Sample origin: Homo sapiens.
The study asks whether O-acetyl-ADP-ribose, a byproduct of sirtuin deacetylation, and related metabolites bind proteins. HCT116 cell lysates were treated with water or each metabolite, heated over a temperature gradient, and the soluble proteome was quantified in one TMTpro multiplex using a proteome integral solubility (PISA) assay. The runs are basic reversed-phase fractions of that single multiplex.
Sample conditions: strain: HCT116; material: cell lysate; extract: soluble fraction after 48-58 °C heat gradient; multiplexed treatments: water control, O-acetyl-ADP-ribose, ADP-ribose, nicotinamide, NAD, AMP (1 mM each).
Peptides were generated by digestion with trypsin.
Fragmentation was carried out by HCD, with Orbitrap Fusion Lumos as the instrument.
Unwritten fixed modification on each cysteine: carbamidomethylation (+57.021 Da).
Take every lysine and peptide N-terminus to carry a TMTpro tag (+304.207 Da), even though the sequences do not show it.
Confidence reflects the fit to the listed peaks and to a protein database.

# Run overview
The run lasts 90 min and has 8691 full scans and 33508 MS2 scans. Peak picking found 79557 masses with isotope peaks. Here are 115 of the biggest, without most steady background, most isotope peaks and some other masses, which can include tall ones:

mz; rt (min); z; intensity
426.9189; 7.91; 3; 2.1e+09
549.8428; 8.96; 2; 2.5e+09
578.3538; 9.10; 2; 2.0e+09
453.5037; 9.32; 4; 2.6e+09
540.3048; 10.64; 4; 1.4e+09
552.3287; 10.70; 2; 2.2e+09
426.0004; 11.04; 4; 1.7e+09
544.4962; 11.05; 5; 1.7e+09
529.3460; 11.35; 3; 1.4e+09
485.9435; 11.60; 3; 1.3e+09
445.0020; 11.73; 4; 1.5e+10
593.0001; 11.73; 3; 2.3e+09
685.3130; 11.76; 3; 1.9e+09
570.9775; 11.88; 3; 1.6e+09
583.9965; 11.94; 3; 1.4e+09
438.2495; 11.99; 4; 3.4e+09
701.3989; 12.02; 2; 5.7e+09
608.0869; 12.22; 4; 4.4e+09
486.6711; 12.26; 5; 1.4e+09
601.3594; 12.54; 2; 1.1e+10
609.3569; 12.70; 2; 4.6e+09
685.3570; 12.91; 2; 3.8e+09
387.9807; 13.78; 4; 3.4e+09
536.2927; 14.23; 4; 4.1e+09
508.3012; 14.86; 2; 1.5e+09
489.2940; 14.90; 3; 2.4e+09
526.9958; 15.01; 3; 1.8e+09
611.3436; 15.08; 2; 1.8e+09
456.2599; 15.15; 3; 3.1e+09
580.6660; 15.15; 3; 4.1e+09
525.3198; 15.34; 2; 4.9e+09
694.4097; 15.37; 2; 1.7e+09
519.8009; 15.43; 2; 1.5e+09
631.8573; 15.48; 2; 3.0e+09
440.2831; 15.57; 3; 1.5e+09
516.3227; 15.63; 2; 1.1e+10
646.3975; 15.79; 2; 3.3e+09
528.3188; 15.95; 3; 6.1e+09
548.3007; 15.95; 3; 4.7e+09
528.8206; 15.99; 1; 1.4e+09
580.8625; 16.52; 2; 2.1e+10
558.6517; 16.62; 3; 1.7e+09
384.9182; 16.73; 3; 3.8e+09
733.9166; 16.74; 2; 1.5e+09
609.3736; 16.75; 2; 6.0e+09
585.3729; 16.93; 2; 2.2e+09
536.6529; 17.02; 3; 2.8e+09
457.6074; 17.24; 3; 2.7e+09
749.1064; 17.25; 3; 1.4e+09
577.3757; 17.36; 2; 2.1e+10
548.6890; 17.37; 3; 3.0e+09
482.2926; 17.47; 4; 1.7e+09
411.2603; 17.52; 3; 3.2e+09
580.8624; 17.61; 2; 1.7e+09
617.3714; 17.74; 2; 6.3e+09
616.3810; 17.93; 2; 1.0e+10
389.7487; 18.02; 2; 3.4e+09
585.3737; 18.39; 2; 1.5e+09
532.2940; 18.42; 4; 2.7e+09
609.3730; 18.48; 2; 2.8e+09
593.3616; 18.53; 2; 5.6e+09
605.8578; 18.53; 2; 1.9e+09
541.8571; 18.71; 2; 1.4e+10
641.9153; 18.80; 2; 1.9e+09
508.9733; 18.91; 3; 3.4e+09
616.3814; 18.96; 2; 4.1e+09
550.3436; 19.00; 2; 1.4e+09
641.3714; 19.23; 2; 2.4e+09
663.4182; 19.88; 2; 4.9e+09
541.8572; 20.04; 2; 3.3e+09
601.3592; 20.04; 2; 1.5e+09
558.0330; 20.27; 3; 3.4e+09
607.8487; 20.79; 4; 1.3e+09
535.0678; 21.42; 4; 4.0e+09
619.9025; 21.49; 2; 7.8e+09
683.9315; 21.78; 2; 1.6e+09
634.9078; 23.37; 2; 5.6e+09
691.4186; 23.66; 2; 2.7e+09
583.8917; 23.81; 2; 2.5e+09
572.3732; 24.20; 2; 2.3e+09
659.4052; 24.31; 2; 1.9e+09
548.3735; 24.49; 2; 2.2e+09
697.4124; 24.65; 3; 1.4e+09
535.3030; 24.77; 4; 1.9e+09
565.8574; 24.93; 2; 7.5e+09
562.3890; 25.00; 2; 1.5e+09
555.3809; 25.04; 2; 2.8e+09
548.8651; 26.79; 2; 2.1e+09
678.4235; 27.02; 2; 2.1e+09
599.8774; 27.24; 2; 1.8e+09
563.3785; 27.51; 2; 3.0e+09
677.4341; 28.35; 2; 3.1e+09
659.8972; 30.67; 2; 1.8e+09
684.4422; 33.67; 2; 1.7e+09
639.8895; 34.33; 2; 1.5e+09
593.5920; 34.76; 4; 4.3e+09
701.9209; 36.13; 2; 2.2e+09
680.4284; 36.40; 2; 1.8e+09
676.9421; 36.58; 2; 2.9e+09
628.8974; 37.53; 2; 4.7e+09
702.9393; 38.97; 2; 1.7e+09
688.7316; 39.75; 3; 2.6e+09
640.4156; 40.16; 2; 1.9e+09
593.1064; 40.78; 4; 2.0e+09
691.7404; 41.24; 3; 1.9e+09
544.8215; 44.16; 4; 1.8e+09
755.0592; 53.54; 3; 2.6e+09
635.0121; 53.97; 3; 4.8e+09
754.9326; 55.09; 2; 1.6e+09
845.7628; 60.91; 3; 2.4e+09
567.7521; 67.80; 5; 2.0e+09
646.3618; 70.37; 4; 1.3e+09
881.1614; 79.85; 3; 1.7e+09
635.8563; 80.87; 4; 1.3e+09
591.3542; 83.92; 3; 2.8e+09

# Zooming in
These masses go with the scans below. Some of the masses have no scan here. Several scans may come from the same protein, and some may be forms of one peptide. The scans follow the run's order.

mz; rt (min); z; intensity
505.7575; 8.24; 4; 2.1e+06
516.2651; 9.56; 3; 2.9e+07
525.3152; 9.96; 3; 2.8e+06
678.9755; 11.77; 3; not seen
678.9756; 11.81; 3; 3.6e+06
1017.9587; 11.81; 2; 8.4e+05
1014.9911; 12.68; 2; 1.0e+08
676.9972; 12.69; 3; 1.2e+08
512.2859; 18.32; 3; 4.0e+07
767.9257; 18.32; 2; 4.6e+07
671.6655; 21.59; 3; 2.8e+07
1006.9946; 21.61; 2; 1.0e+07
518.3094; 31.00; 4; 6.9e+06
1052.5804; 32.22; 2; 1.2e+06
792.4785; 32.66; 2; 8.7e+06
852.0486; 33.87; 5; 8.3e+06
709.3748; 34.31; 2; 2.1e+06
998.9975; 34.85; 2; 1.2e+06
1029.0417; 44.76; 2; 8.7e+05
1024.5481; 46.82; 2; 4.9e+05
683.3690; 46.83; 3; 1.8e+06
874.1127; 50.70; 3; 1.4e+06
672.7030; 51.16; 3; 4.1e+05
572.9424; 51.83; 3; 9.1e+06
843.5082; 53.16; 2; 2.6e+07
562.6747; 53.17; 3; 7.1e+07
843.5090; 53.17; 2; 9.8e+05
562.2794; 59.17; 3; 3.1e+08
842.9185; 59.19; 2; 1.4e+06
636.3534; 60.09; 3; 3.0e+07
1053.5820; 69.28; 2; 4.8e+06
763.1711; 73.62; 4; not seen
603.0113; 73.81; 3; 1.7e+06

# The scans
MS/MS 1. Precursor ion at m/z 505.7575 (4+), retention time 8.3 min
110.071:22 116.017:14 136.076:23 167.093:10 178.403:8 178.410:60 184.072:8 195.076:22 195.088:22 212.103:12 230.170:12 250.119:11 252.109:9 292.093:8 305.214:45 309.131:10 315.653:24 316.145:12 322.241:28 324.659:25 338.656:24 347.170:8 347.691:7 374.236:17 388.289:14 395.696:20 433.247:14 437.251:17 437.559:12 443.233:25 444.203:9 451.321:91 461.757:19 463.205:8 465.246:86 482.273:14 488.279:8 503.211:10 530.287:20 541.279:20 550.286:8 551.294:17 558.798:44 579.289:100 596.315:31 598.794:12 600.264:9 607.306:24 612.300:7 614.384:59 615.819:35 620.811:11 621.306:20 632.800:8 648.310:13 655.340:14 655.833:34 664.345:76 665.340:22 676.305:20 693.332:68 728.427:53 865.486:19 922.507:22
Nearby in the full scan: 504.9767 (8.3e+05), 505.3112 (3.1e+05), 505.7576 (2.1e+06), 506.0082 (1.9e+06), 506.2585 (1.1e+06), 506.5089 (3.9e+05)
Ion assignments:
Imm-H 110.071
Imm-Y 136.076
internal GH-CO 167.093
internal GH 195.088
internal NP 212.103
internal HN 252.109
intact tag 305.214
internal NGH 309.131
y4++ 433.247
a1 437.251
y9+++ 443.233
y1 451.321
y5++ 461.757
internal PNGHG 463.205
b1 465.246
y6++ 530.287
y7-NH3++ 550.286
a2 551.294
y7++ 558.798
b2 579.289
internal PNGHGH 600.264
y8-NH3++ 607.306
y2 614.384
y8++ 615.819
y9-NH3++ 655.833
y9++ 664.345
a3 665.340
b3-NH3 676.305
b3 693.332
y3 728.427
y4 865.486
y5 922.507
Proposed sequence: CNNPNGHGHNYK
Assignment confidence: high

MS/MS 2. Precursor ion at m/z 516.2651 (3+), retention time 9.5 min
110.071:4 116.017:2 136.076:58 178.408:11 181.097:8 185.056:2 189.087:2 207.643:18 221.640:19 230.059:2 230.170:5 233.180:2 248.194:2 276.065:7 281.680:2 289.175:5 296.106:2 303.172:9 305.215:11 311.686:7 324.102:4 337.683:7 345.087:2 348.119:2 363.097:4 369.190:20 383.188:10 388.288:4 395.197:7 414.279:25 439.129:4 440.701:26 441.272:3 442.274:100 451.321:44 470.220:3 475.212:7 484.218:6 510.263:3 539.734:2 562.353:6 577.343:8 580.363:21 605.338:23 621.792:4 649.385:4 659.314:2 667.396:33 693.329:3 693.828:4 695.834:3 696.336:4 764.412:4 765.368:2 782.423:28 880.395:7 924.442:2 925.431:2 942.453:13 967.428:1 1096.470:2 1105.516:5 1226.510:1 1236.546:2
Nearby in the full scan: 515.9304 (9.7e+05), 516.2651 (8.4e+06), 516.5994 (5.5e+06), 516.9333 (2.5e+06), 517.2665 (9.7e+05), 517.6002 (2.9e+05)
Ion assignments:
Imm-H 110.071
Imm-Y 136.076
b1++ 221.640
internal CD 276.065
y2-H2O++ 281.680
internal YC-CO 296.106
b2++ 303.172
intact tag 305.215
internal YC 324.102
internal CDS-H2O 345.087
internal CDS 363.097
b3++ 383.188
a1 414.279
internal YCD 439.129
b4++ 440.701
b1 442.274
y1 451.321
b5-H2O++ 475.212
b5++ 484.218
parent-H2O+++ 510.263
b6-H2O++ 539.734
y2-H2O 562.353
a2 577.343
y2 580.363
b2 605.338
y3-H2O 649.385
y3 667.396
y4-H2O 764.412
b3 765.368
y4 782.423
b4 880.395
y5-H2O 924.442
y5-NH3 925.431
y5 942.453
b5 967.428
b6 1096.470
y6 1105.516
Proposed sequence: HYCDSEK
Assignment confidence: high

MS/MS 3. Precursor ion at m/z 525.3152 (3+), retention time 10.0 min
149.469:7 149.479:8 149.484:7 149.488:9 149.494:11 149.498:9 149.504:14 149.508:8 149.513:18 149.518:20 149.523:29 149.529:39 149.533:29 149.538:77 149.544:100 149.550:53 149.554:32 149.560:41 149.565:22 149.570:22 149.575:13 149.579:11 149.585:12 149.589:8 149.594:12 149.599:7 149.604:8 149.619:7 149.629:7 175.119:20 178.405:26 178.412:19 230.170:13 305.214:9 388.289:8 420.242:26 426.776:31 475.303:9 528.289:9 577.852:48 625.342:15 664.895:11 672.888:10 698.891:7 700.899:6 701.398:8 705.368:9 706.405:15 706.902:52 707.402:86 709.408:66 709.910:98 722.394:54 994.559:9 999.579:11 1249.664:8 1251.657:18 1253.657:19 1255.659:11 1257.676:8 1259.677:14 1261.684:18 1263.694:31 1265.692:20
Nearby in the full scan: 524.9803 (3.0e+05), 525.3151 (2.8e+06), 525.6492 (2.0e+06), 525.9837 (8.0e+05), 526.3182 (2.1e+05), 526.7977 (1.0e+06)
Ion assignments:
y1 175.119
intact tag 305.214
b1 420.242
b2++ 426.776
b3++ 475.303
y6 528.289
y9++ 577.852
y7 625.342
b8++ 664.895
y8-NH3 705.368
y8 722.394
Proposed sequence: DKPPPGAGAR
Assignment confidence: high

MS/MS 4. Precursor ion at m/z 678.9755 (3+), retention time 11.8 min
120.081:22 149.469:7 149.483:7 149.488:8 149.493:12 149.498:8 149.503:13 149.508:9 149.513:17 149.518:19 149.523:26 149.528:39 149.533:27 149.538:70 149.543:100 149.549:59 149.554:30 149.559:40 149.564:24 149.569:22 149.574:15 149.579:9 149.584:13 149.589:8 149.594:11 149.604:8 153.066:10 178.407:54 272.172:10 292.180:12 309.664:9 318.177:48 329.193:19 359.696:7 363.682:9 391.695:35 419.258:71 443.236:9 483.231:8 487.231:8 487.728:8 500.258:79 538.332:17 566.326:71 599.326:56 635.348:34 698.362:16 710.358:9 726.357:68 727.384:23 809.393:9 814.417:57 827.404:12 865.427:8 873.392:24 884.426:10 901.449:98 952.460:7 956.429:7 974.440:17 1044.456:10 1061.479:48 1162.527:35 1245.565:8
Ion assignments:
Imm-F 120.081
y2 272.172
y3 329.193
b1 419.258
y4 443.236
y5-NH3 483.231
y5 500.258
a2 538.332
b2 566.326
y6 599.326
a3 698.362
y7-NH3 710.358
b3 726.357
y7 727.384
b4-CH4SO 809.393
y8 814.417
b4 873.392
y9-NH3 884.426
y9 901.449
b5-H2O 956.429
b5 974.440
y10-NH3 1044.456
y10 1061.479
y11 1162.527
y12-CH4SO 1245.565
Proposed sequence: NFCM[Oxidation]TCSSQVGNGPR
Assignment confidence: high

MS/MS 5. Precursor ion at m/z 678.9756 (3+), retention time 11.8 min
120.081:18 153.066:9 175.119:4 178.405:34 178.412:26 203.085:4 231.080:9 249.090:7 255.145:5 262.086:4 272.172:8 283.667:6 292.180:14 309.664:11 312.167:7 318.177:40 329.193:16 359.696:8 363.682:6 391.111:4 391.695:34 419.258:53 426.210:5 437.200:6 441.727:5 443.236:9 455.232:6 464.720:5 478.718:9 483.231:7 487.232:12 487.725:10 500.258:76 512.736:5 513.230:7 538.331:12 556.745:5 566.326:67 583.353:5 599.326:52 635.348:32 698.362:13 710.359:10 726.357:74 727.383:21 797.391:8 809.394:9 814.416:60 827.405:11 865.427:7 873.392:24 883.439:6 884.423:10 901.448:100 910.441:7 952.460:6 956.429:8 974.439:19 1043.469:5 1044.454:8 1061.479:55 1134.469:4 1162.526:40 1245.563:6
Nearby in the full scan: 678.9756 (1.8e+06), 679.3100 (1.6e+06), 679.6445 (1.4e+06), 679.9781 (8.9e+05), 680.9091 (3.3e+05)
The same precursor as scan 4 and at about the same time. Shared peaks include that scan's y4, y5, y6, y7, y8, y9, y10 and y11.
Ion assignments:
Imm-F 120.081
y1 175.119
internal M[Oxidation]T-H2O 231.080
internal M[Oxidation]T 249.090
y2-NH3 255.145
internal TC 262.086
y2 272.172
y3-NH3 312.167
y3 329.193
b1 419.258
y4-NH3 426.210
y4 443.236
y5-NH3 483.231
y5 500.258
a2 538.331
b2 566.326
y6 599.326
a3 698.362
y7-NH3 710.359
b3 726.357
y7 727.383
y8-NH3 797.391
b4-CH4SO 809.394
y8 814.416
b4 873.392
y9-H2O 883.439
y9-NH3 884.423
y9 901.448
b5-CH4SO 910.441
b5-H2O 956.429
b5 974.439
y10-H2O 1043.469
y10-NH3 1044.454
y10 1061.479
b6 1134.469
y11 1162.526
y12-CH4SO 1245.563
Proposed sequence: NFCM[Oxidation]TCSSQVGNGPR
Assignment confidence: high

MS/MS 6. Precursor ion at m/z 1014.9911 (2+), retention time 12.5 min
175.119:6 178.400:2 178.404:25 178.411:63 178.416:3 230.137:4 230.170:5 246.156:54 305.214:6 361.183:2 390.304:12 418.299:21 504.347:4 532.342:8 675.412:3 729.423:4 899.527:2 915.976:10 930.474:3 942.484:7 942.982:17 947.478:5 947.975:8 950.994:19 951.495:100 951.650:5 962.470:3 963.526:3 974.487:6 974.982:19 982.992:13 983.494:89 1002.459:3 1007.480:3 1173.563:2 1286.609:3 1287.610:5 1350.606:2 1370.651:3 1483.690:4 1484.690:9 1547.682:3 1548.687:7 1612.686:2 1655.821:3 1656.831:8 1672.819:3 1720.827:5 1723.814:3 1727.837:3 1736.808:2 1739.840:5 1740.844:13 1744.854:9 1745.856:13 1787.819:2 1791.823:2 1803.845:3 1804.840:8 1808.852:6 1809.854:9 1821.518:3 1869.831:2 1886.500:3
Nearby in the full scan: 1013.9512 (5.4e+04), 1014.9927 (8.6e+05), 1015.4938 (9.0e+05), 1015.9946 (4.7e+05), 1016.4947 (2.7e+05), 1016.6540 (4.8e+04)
Ion assignments:
y1 175.119
y2 246.156
intact tag 305.214
y3 361.183
a1 390.304
b1 418.299
a2 504.347
b2 532.342
b4-CH4SO 729.423
b6-CH4SO 899.527
b6 963.526
parent-CH4SO++ 982.992
y10-CH4SO 1002.459
y13-CH4SO 1286.609
y13 1350.606
y15-CH4SO 1547.682
Proposed sequence: INM[Oxidation]NGINNSSGM[Oxidation]VDAR
Assignment confidence: fairly high

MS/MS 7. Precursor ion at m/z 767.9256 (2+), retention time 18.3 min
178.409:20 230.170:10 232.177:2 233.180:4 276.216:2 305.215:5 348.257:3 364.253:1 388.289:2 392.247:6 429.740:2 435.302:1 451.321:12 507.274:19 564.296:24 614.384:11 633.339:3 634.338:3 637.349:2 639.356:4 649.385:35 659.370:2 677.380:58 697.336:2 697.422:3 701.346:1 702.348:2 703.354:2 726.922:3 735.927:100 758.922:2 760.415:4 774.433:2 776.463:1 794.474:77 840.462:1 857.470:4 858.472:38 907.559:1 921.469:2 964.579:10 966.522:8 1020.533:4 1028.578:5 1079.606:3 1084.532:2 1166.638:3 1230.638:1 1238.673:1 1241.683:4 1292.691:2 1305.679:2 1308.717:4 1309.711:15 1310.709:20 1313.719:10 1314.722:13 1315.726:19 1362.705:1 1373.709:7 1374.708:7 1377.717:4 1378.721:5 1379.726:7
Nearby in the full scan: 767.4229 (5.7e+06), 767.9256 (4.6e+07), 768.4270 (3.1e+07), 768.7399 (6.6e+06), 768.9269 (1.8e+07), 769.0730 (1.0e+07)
Ion assignments:
intact tag 305.215
a1 364.253
b1 392.247
y4++ 429.740
y1 451.321
b2 507.274
b3 564.296
y2 614.384
a4 649.385
b4-H2O 659.370
b4 677.380
y3-CH4SO 697.422
parent-CH4SO++ 735.927
parent-H2O++ 758.922
b5 774.433
y4-CH4SO 794.474
y4-H2O 840.462
b6-CH4SO 857.470
y4 858.472
y5-CH4SO 907.559
b6 921.469
y6-CH4SO 964.579
b7-CH4SO 1020.533
y6 1028.578
y7-CH4SO 1079.606
b7 1084.532
Proposed sequence: SDGIPM[Oxidation]YK
Assignment confidence: high

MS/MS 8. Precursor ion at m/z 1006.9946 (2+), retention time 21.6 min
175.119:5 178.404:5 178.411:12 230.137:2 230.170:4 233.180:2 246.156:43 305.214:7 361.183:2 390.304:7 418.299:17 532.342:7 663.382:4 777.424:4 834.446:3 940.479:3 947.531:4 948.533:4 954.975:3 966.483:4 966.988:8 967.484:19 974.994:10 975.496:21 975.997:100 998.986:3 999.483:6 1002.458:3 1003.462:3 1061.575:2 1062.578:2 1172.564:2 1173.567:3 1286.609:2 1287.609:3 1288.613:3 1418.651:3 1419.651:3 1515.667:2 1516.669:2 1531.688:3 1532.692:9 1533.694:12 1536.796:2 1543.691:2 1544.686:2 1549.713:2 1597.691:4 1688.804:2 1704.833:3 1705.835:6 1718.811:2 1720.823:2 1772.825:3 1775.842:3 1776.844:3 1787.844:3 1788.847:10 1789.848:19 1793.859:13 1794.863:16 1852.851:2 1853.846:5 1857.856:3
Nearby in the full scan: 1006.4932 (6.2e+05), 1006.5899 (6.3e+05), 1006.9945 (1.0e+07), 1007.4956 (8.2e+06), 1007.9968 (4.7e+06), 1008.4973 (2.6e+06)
Against scan 6, the neutral mass is about 15.99 Da lighter. Recurring here: scan 6's b1, b2, y1, y2 and y3. Shifted by that mass: that scan's b6 to 947.531.
Ion assignments:
y1 175.119
y2 246.156
intact tag 305.214
y3 361.183
a1 390.304
b1 418.299
b2 532.342
b3 663.382
b4 777.424
b5 834.446
b6 947.531
b6 iso1 948.533
parent-CH4SO++ 974.994
parent-CH4SO++ iso1 975.496
y10-CH4SO 1002.458
y10-CH4SO iso1 1003.462
b7 1061.575
b7 iso1 1062.578
y12-CH4SO 1172.564
y13-CH4SO 1286.609
y13-CH4SO iso1 1287.609
y13-CH4SO iso2 1288.613
y15-CH4SO 1531.688
Proposed sequence: INMNGINNSSGM[Oxidation]VDAR
Assignment confidence: high

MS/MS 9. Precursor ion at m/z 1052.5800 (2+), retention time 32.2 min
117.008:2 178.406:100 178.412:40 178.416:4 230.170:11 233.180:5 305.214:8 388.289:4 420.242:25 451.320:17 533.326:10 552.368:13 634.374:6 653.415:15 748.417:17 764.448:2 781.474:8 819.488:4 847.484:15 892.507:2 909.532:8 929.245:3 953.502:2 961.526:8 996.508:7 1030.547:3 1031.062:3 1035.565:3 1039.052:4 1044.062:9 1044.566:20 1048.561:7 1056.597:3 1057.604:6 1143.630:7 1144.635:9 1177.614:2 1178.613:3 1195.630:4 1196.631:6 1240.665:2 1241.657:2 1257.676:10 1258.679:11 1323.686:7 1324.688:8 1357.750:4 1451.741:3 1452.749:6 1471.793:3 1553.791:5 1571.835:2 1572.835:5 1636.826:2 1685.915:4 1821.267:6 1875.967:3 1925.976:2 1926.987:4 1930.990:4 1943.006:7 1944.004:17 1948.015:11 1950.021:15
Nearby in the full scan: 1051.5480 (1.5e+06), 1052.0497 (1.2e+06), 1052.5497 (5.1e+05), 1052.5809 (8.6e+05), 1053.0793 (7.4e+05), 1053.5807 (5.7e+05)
Ion assignments:
intact tag 305.214
b1 420.242
y1 451.320
b2 533.326
y2 552.368
b3 634.374
y3 653.415
b4 748.417
y4-NH3 764.448
y4 781.474
a5 819.488
b5 847.484
y5-NH3 892.507
y5 909.532
b6 961.526
b7-H2O 1030.547
parent-NH3++ 1044.062
parent-NH3++ iso1 1044.566
b7 1048.561
y6 1056.597
y7 1143.630
y7 iso1 1144.635
b8-H2O 1177.614
b8 1195.630
b8 iso1 1196.631
y8 1257.676
y8 iso1 1258.679
b9 1323.686
b9 iso1 1324.688
b10 1451.741
y11 1571.835
b12-NH3 1636.826
Proposed sequence: DITNVNSFQQTTK
Assignment confidence: high

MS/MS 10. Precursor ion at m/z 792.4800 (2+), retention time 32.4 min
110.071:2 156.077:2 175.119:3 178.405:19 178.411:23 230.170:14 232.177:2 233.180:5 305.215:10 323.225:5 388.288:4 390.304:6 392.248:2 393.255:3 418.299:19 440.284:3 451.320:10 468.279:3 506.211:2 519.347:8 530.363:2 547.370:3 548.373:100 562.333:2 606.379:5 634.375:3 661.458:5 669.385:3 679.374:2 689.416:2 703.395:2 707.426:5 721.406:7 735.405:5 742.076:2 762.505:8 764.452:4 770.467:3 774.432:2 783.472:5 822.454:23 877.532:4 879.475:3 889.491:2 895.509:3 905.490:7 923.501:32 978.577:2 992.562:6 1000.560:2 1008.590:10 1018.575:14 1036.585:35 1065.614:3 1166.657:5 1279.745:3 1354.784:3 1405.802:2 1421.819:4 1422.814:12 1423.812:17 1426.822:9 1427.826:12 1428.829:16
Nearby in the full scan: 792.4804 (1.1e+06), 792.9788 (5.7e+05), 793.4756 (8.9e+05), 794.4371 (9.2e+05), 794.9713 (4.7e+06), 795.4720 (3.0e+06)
Ion assignments:
intact tag 305.215
a1 390.304
b1 418.299
y1 451.320
b2 519.347
y2-H2O 530.363
y2 548.373
b3 606.379
y3 661.458
b4-H2O 689.416
b4 707.426
y4 762.505
parent-H2O++ 783.472
b5 822.454
y5 877.532
a6 895.509
b6-H2O 905.490
b6 923.501
y6 978.577
a7 1008.590
b7-H2O 1018.575
b7 1036.585
y7 1065.614
y8 1166.657
Proposed sequence: LTSTDTIPK
Assignment confidence: high

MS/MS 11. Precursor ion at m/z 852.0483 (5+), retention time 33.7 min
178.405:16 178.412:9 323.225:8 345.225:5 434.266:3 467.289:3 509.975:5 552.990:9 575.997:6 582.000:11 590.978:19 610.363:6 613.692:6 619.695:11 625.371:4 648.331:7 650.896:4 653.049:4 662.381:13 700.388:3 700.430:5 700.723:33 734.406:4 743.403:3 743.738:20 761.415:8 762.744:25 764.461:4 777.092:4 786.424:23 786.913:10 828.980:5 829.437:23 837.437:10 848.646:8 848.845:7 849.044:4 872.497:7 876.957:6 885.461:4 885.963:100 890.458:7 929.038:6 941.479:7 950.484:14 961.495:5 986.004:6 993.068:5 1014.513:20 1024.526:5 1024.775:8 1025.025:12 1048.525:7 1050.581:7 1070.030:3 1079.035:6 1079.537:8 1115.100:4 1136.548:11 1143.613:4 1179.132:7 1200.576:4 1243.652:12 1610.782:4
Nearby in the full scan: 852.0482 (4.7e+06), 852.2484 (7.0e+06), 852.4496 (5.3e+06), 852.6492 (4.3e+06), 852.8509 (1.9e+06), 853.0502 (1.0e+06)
Ion assignments: none
Proposed sequence: unknown

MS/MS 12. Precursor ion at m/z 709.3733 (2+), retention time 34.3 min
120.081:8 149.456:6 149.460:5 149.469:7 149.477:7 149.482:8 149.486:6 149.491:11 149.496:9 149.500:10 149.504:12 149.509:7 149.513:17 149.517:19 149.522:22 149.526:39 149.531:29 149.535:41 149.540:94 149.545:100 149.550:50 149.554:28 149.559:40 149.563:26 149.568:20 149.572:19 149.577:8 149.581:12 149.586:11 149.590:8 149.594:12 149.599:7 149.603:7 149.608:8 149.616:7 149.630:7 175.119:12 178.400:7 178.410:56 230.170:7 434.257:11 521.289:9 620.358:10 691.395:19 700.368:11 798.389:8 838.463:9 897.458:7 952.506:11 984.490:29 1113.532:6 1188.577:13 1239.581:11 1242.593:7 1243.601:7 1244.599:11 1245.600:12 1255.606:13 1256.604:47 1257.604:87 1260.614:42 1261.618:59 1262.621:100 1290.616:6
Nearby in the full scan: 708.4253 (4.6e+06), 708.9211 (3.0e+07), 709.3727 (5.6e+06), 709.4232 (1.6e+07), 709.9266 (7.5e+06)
Ion assignments:
Imm-F 120.081
y1 175.119
b1 434.257
b2 521.289
b3 620.358
b4 691.395
parent-H2O++ 700.368
y7 798.389
b5 838.463
y8 897.458
b6 952.506
y9 984.490
Proposed sequence: ESVAFNFGSR
Assignment confidence: fairly high

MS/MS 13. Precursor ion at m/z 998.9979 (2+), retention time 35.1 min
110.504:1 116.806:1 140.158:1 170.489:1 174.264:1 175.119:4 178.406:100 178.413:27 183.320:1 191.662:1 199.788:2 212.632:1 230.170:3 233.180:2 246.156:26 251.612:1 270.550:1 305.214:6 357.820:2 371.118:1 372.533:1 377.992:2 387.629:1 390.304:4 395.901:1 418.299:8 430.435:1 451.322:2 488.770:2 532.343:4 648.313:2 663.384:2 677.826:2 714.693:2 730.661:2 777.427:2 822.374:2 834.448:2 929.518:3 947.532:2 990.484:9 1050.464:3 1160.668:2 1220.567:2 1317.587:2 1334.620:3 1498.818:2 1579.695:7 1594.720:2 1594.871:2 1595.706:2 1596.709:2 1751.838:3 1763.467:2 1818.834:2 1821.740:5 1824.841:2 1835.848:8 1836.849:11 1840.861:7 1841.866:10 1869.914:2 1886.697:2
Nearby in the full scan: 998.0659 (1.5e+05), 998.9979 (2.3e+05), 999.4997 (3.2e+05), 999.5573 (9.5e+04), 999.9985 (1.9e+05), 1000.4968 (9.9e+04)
Compared with scan 8, this peptide measures about 15.99 Da lighter. Shared peaks include that scan's b1, b2, b3, b4, b5, b6, y1 and y2.
Ion assignments:
y1 175.119
y2 246.156
intact tag 305.214
a1 390.304
b1 418.299
b2 532.343
y6 648.313
b3 663.384
b4 777.427
y8 822.374
b5 834.448
b6-H2O 929.518
b6 947.532
parent-NH3++ 990.484
y10 1050.464
y12 1220.567
y13-NH3 1317.587
y13 1334.620
y15 1579.695
b14 1751.838
Proposed sequence: INMNGINNSSGMVDAR
Assignment confidence: high

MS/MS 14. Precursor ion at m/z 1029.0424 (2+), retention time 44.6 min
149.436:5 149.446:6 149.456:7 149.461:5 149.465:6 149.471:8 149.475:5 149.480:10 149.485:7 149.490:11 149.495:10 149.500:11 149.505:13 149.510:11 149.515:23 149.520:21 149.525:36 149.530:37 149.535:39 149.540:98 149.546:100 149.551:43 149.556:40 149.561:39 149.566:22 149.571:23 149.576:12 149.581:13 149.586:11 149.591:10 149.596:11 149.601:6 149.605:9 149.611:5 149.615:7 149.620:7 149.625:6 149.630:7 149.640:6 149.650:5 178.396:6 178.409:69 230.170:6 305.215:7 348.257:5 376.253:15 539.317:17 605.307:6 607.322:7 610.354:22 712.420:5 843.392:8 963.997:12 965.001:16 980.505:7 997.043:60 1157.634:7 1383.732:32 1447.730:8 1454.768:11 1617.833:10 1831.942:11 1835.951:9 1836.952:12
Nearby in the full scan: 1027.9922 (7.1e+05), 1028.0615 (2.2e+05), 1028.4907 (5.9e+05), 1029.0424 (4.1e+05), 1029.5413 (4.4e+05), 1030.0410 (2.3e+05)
Ion assignments:
intact tag 305.215
a1 348.257
b1 376.253
b2 539.317
y5 607.322
b3 610.354
b7 980.505
parent-CH4SO++ 997.043
y11-CH4SO 1157.634
y13-CH4SO 1383.732
y13 1447.730
y14-CH4SO 1454.768
y15-CH4SO 1617.833
Proposed sequence: AYAPEGSPILM[Oxidation]PAYTR
Assignment confidence: low

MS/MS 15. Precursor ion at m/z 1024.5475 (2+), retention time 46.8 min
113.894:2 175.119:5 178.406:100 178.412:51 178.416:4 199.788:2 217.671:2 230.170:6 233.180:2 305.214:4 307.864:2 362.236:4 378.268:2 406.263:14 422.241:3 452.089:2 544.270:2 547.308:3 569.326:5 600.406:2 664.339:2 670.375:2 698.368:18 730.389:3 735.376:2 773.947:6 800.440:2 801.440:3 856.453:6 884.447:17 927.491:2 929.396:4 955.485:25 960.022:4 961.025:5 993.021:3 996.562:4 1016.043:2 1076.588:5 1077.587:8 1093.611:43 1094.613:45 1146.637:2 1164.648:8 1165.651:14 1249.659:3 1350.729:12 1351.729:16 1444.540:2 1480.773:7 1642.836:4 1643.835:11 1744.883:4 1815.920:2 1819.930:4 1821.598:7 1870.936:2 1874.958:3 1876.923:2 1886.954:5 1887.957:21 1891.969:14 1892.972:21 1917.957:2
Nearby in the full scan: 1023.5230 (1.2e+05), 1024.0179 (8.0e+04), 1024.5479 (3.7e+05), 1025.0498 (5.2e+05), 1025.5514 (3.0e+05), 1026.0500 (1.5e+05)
Ion assignments:
y1 175.119
intact tag 305.214
a1 378.268
b1 406.263
internal PPVQ 422.241
y10++ 547.308
b2 569.326
internal PPVQNQ 664.339
a3 670.375
b3 698.368
y7 800.440
a4 856.453
b4 884.447
a5 927.491
b5 955.485
y9 996.562
parent-NH3++ 1016.043
y10-NH3 1076.588
y10 1093.611
y10 iso1 1094.613
y11 1164.648
y12 1350.729
y12 iso1 1351.729
y14 1642.836
Proposed sequence: TYEWAPPVQNQALAR
Assignment confidence: high

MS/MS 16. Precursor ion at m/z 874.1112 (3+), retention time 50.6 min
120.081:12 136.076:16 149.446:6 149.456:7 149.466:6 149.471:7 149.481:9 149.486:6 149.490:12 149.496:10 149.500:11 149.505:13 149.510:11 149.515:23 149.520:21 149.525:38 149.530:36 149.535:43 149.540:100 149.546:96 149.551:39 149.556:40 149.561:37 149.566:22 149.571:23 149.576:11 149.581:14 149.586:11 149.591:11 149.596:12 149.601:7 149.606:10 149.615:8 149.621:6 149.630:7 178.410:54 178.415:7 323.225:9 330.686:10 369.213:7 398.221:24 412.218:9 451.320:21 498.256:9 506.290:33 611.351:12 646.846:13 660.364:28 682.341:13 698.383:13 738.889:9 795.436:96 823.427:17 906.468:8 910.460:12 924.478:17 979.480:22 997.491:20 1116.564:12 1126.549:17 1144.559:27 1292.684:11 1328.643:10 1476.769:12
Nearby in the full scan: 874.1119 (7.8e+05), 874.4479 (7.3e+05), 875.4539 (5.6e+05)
Ion assignments:
Imm-F 120.081
Imm-Y 136.076
internal PTGL 369.213
y4++ 398.221
y1 451.320
internal PTGLE 498.256
b2 506.290
y2 611.351
y9++ 646.846
b4 660.364
y3 698.383
y11++ 738.889
y4 795.436
b5 823.427
y5-H2O 906.468
b6 910.460
y5 924.478
b7-H2O 979.480
b7 997.491
a8 1116.564
b8-H2O 1126.549
b8 1144.559
y9 1292.684
b10 1328.643
y11 1476.769
Proposed sequence: SNPGYSSFPSPTGLEPSCK
Assignment confidence: high

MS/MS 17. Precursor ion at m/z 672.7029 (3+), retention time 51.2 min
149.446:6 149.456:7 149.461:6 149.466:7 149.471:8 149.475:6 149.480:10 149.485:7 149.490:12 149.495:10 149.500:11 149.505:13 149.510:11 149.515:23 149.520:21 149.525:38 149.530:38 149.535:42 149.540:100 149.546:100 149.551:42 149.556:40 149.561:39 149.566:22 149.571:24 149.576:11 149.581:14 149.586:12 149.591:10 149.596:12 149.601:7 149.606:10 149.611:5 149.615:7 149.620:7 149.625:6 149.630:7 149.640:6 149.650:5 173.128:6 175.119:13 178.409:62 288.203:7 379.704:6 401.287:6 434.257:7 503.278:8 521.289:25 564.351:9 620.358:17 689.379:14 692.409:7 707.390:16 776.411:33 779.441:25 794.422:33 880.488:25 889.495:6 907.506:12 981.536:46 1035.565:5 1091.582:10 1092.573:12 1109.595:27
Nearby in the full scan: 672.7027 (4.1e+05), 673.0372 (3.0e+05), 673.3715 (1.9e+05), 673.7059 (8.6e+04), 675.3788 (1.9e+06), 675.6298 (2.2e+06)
Ion assignments:
y1 175.119
y2 288.203
y3 401.287
b1 434.257
b2-H2O 503.278
b2 521.289
y4 564.351
b3 620.358
b4-H2O 689.379
y5 692.409
b4 707.390
b5-H2O 776.411
y6 779.441
b5 794.422
y7 880.488
b6-H2O 889.495
b6 907.506
y8 981.536
b7 1035.565
y9-H2O 1091.582
y9-NH3 1092.573
y9 1109.595
Proposed sequence: ESVSSLQTTSQYLIR
Assignment confidence: high

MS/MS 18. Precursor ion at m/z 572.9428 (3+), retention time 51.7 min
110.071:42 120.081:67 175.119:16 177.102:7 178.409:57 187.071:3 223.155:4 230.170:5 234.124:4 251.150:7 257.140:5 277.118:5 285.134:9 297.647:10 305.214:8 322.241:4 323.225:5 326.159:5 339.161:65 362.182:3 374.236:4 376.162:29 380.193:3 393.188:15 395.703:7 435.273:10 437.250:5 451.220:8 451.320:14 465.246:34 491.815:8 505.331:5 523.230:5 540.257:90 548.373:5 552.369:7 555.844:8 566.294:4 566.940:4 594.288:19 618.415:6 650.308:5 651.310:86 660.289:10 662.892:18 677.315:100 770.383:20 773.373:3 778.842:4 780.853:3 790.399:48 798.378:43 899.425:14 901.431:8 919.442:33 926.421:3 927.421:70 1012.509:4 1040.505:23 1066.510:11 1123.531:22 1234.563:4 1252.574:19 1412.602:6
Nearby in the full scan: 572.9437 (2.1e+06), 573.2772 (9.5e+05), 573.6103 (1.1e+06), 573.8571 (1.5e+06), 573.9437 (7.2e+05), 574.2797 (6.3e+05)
Ion assignments:
Imm-H 110.071
Imm-F 120.081
y1 175.119
internal EG 187.071
internal LH-CO 223.155
internal LH 251.150
internal HF-CO 257.140
internal FE 277.118
internal HF 285.134
intact tag 305.214
y4++ 339.161
internal ELH-H2O 362.182
y2-NH3 376.162
internal ELH 380.193
y2 393.188
y5++ 395.703
a1 437.250
y6-H2O++ 451.220
b1 465.246
y3-NH3 523.230
y3 540.257
a2 566.294
parent-H2O+++ 566.940
b2 594.288
b3 651.310
y4-NH3 660.289
y4 677.315
a4 770.383
y5-NH3 773.373
y5 790.399
b4 798.378
a5 899.425
y6-H2O 901.431
y6 919.442
b5 927.421
a6 1012.509
b6 1040.505
y7 1066.510
y8 1123.531
y9-H2O 1234.563
y9 1252.574
Proposed sequence: CEGFELHFW[Dioxidation]R
Assignment confidence: fairly high

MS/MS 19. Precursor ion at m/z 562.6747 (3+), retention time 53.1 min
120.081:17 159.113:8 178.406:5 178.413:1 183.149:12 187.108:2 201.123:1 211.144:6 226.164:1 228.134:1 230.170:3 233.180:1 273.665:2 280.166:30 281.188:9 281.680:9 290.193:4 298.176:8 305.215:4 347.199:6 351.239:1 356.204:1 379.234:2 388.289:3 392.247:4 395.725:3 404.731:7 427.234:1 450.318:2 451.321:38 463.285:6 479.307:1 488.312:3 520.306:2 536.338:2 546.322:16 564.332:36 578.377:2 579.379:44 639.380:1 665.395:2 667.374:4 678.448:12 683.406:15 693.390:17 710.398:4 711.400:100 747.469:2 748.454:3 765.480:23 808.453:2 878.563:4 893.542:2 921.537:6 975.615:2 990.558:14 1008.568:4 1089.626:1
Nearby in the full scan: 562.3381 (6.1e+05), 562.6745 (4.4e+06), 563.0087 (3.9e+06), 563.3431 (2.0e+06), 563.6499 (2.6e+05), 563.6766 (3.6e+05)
Ion assignments:
y1++ 226.164
y2-NH3++ 281.680
y2++ 290.193
intact tag 305.215
y1 451.321
y2 579.379
y3 678.448
b4-H2O 747.469
b4 765.480
b6 893.542
y6 921.537
b7-H2O 990.558
b7 1008.568
b8-H2O 1089.626
Proposed sequence: LLYAGADVQK
Assignment confidence: fairly high

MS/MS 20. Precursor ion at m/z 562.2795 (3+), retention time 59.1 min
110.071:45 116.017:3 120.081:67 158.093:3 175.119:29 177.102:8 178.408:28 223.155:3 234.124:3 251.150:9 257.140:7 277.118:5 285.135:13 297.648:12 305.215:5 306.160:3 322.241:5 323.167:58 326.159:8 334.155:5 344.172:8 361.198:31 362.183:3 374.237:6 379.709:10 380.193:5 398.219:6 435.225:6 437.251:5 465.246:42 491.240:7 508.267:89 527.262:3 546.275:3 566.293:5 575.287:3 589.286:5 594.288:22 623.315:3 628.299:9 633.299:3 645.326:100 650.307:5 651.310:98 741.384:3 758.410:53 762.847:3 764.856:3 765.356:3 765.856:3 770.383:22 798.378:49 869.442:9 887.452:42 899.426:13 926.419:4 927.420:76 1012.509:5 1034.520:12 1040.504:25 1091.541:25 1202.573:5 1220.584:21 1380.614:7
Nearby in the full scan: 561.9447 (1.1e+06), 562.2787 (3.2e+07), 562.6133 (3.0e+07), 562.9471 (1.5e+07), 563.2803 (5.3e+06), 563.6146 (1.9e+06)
Relative to scan 18, this peptide measures about 31.99 Da lighter. Shared peaks include that scan's b1, b2, b3, b4, b5, b6 and y1. Shifted by that mass, divided by the ion's charge: that scan's y2 to 361.198, y3 to 508.267, y4 to 645.326, y4++ to 323.167, y5 to 758.410.
Ion assignments:
Imm-H 110.071
Imm-F 120.081
y1-NH3 158.093
y1 175.119
internal LH-CO 223.155
internal LH 251.150
internal HF-CO 257.140
internal FE 277.118
internal HF 285.135
intact tag 305.215
internal FW-CO 306.160
y4++ 323.167
internal FW 334.155
y2-NH3 344.172
y2 361.198
internal ELH-H2O 362.183
y5++ 379.709
internal ELH 380.193
internal LHF 398.219
y6-H2O++ 435.225
a1 437.251
b1 465.246
y3-NH3 491.240
y3 508.267
internal FELH 527.262
y8++ 546.275
a2 566.293
b7++ 589.286
b2 594.288
a3 623.315
y4-NH3 628.299
b3-H2O 633.299
y4 645.326
b3 651.310
y5-NH3 741.384
y5 758.410
a4 770.383
b4 798.378
y6-H2O 869.442
y6 887.452
a5 899.426
b5 927.420
a6 1012.509
y7 1034.520
b6 1040.504
y8 1091.541
y9-H2O 1202.573
y9 1220.584
Proposed sequence: CEGFELHFWR
Assignment confidence: high

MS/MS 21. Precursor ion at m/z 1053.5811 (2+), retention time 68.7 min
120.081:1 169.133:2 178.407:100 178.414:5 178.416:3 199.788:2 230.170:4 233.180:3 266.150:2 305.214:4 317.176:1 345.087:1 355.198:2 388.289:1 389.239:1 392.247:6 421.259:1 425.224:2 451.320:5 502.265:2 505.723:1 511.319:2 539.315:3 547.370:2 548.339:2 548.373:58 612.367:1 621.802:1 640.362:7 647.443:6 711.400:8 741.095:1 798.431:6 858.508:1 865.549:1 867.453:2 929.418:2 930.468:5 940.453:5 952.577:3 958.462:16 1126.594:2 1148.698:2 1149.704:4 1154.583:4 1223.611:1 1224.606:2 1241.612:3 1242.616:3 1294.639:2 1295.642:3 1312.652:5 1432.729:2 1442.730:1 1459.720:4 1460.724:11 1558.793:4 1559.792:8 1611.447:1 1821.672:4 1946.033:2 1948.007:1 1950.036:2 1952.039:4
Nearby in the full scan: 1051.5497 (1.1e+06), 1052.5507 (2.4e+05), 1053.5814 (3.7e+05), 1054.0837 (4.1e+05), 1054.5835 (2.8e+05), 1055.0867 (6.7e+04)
Ion assignments:
Imm-F 120.081
intact tag 305.214
internal PVSA 355.198
b1 392.247
y1 451.320
internal PVSAF 502.265
a2 511.319
b2 539.315
y2 548.373
a3 612.367
b3 640.362
y3 647.443
b4 711.400
b5 798.431
y5 865.549
a6 930.468
b6-H2O 940.453
y6 952.577
b6 958.462
a8 1126.594
y8 1148.698
b8 1154.583
b9-H2O 1223.611
b9-H2O iso1 1224.606
b9 1241.612
b9 iso1 1242.616
b10-H2O 1294.639
b10 1312.652
b11 1459.720
b12 1558.793
Proposed sequence: SFTASCPVSAFVPK
Assignment confidence: high

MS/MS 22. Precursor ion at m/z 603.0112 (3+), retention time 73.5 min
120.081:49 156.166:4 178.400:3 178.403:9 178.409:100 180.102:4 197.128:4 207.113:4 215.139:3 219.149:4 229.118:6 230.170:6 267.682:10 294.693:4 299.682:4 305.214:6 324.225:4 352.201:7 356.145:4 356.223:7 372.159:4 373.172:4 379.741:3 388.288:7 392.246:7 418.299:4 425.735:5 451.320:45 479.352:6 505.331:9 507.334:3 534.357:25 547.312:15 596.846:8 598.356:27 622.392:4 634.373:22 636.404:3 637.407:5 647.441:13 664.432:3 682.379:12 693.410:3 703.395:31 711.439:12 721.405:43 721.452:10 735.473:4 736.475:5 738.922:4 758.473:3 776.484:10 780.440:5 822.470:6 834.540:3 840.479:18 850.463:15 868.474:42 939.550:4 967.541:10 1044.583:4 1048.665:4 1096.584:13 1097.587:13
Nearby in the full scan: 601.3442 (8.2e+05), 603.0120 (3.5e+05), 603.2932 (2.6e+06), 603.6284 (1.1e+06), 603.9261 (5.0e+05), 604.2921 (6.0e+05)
Ion assignments:
Imm-F 120.081
internal VE 229.118
y2-CH4SO++ 267.682
y2++ 299.682
intact tag 305.214
y3-CH4SO++ 324.225
y3++ 356.223
b1 392.246
y1 451.320
b2 505.331
y2-CH4SO 534.357
y2 598.356
b3 634.373
y3-CH4SO 647.441
a4 693.410
b4-H2O 703.395
y3 711.439
b4 721.405
y4-CH4SO 776.484
y4-H2O 822.470
y4 840.479
b5-H2O 850.463
b5 868.474
y5 939.550
b6 967.541
b7 1096.584
b7 iso1 1097.587
Proposed sequence: SLESFVELM[Oxidation]K
Assignment confidence: high

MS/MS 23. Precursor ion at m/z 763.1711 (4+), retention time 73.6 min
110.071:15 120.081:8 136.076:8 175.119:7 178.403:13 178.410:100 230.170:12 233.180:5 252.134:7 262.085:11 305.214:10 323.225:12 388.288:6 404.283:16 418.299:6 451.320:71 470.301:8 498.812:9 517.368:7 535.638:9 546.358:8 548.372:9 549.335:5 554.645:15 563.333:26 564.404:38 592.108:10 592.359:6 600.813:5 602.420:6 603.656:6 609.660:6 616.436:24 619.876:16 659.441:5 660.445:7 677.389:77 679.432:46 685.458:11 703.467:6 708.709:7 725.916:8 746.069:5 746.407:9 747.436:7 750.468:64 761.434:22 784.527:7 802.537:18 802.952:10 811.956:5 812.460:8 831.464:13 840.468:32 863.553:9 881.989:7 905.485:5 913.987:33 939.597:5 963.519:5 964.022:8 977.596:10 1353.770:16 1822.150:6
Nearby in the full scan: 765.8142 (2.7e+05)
Ion assignments:
Imm-H 110.071
internal M[Oxidation]N 262.085
intact tag 305.214
b1 404.283
y1 451.320
b6++ 470.301
b7++ 498.812
b8++ 563.333
y2 564.404
b3 602.420
b9++ 619.876
b10++ 677.389
y3 679.432
b4-H2O 685.458
b4 703.467
b11++ 725.916
y4 750.468
b12++ 761.434
b5-H2O 784.527
b5 802.537
b13-H2O++ 802.952
b13++ 811.956
b13++ iso1 812.460
b14-H2O++ 831.464
b14++ 840.468
y5 863.553
b15++ 913.987
b6 939.597
b16++ 963.519
b16++ iso1 964.022
y6 977.596
b10 1353.770
Proposed sequence: VVVTVHGEIDPATGM[Oxidation]VM[Oxidation]NLADLK
Assignment confidence: high

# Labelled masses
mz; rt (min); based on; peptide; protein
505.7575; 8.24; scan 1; CNNPNGHGHNYK; PTS
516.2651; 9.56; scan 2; HYCDSEK; TES
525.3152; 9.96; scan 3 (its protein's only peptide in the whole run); DKPPPGAGAR; MTCL1 (rests on one peptide)
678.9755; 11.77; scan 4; NFCM[Oxidation]TCSSQVGNGPR; RFFL
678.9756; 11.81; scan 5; NFCM[Oxidation]TCSSQVGNGPR; RFFL
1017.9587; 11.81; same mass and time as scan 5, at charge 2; NFCM[Oxidation]TCSSQVGNGPR; RFFL
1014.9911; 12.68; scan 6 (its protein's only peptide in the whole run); INM[Oxidation]NGINNSSGM[Oxidation]VDAR; UBE2V2 (rests on one peptide)
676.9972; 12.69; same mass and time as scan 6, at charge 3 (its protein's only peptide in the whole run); INM[Oxidation]NGINNSSGM[Oxidation]VDAR; UBE2V2 (rests on one peptide)
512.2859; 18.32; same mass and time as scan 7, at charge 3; SDGIPM[Oxidation]YK; TES
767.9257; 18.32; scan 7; SDGIPM[Oxidation]YK; TES
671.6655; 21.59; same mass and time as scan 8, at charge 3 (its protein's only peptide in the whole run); INMNGINNSSGM[Oxidation]VDAR; UBE2V2 (rests on one peptide)
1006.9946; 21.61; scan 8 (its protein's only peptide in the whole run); INMNGINNSSGM[Oxidation]VDAR; UBE2V2 (rests on one peptide)
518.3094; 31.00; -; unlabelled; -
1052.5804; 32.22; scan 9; DITNVNSFQQTTK; RAB6A (or a close relative)
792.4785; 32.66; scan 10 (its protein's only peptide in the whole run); LTSTDTIPK; EPB41 (rests on one peptide)
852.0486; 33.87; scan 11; unlabelled; -
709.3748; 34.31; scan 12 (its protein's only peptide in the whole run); ESVAFNFGSR; RNF123 (rests on one peptide)
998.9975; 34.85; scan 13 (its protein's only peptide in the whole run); INMNGINNSSGMVDAR; UBE2V2 (rests on one peptide)
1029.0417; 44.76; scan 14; AYAPEGSPILM[Oxidation]PAYTR (only a guess); FAHD1, if the peptide is right
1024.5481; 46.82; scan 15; TYEWAPPVQNQALAR; TES
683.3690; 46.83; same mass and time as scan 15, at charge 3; TYEWAPPVQNQALAR; TES
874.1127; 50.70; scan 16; SNPGYSSFPSPTGLEPSCK; RFFL
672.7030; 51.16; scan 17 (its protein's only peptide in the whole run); ESVSSLQTTSQYLIR; GINM1 (rests on one peptide)
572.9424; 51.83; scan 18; CEGFELHFW[Dioxidation]R; TES
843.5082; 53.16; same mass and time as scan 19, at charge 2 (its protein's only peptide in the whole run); LLYAGADVQK; ASB5 (rests on one peptide)
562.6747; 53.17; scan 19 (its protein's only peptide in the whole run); LLYAGADVQK; ASB5 (rests on one peptide)
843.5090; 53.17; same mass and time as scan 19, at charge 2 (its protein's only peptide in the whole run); LLYAGADVQK; ASB5 (rests on one peptide)
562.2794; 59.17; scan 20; CEGFELHFWR; TES
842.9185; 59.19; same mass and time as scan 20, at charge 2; CEGFELHFWR; TES
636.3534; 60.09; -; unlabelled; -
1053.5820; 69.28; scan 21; SFTASCPVSAFVPK; FAHD1
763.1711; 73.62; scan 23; VVVTVHGEIDPATGM[Oxidation]VM[Oxidation]NLADLK; PTS
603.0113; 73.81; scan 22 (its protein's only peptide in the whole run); SLESFVELM[Oxidation]K; KRT80 (or a close relative), a contaminant (rests on one peptide)

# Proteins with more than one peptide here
- Scans 1 and 23: 2 peptides of 6-pyruvoyl tetrahydrobiopterin synthase (PTS, Q03393). These scans cover residues 43-77 of its 145 residues.
- Scans 2, 7, 15, 18 and 20: 4 peptides of Testin (TES, Q9UGI8). These scans cover residues 29-38, 81-88, 110-124 and 292-298 of its 421 residues.
- Scans 4, 5 and 16: 2 peptides of E3 ubiquitin-protein ligase rififylin (RFFL, Q8WZ73). These scans cover residues 30-48 and 69-83 of its 363 residues.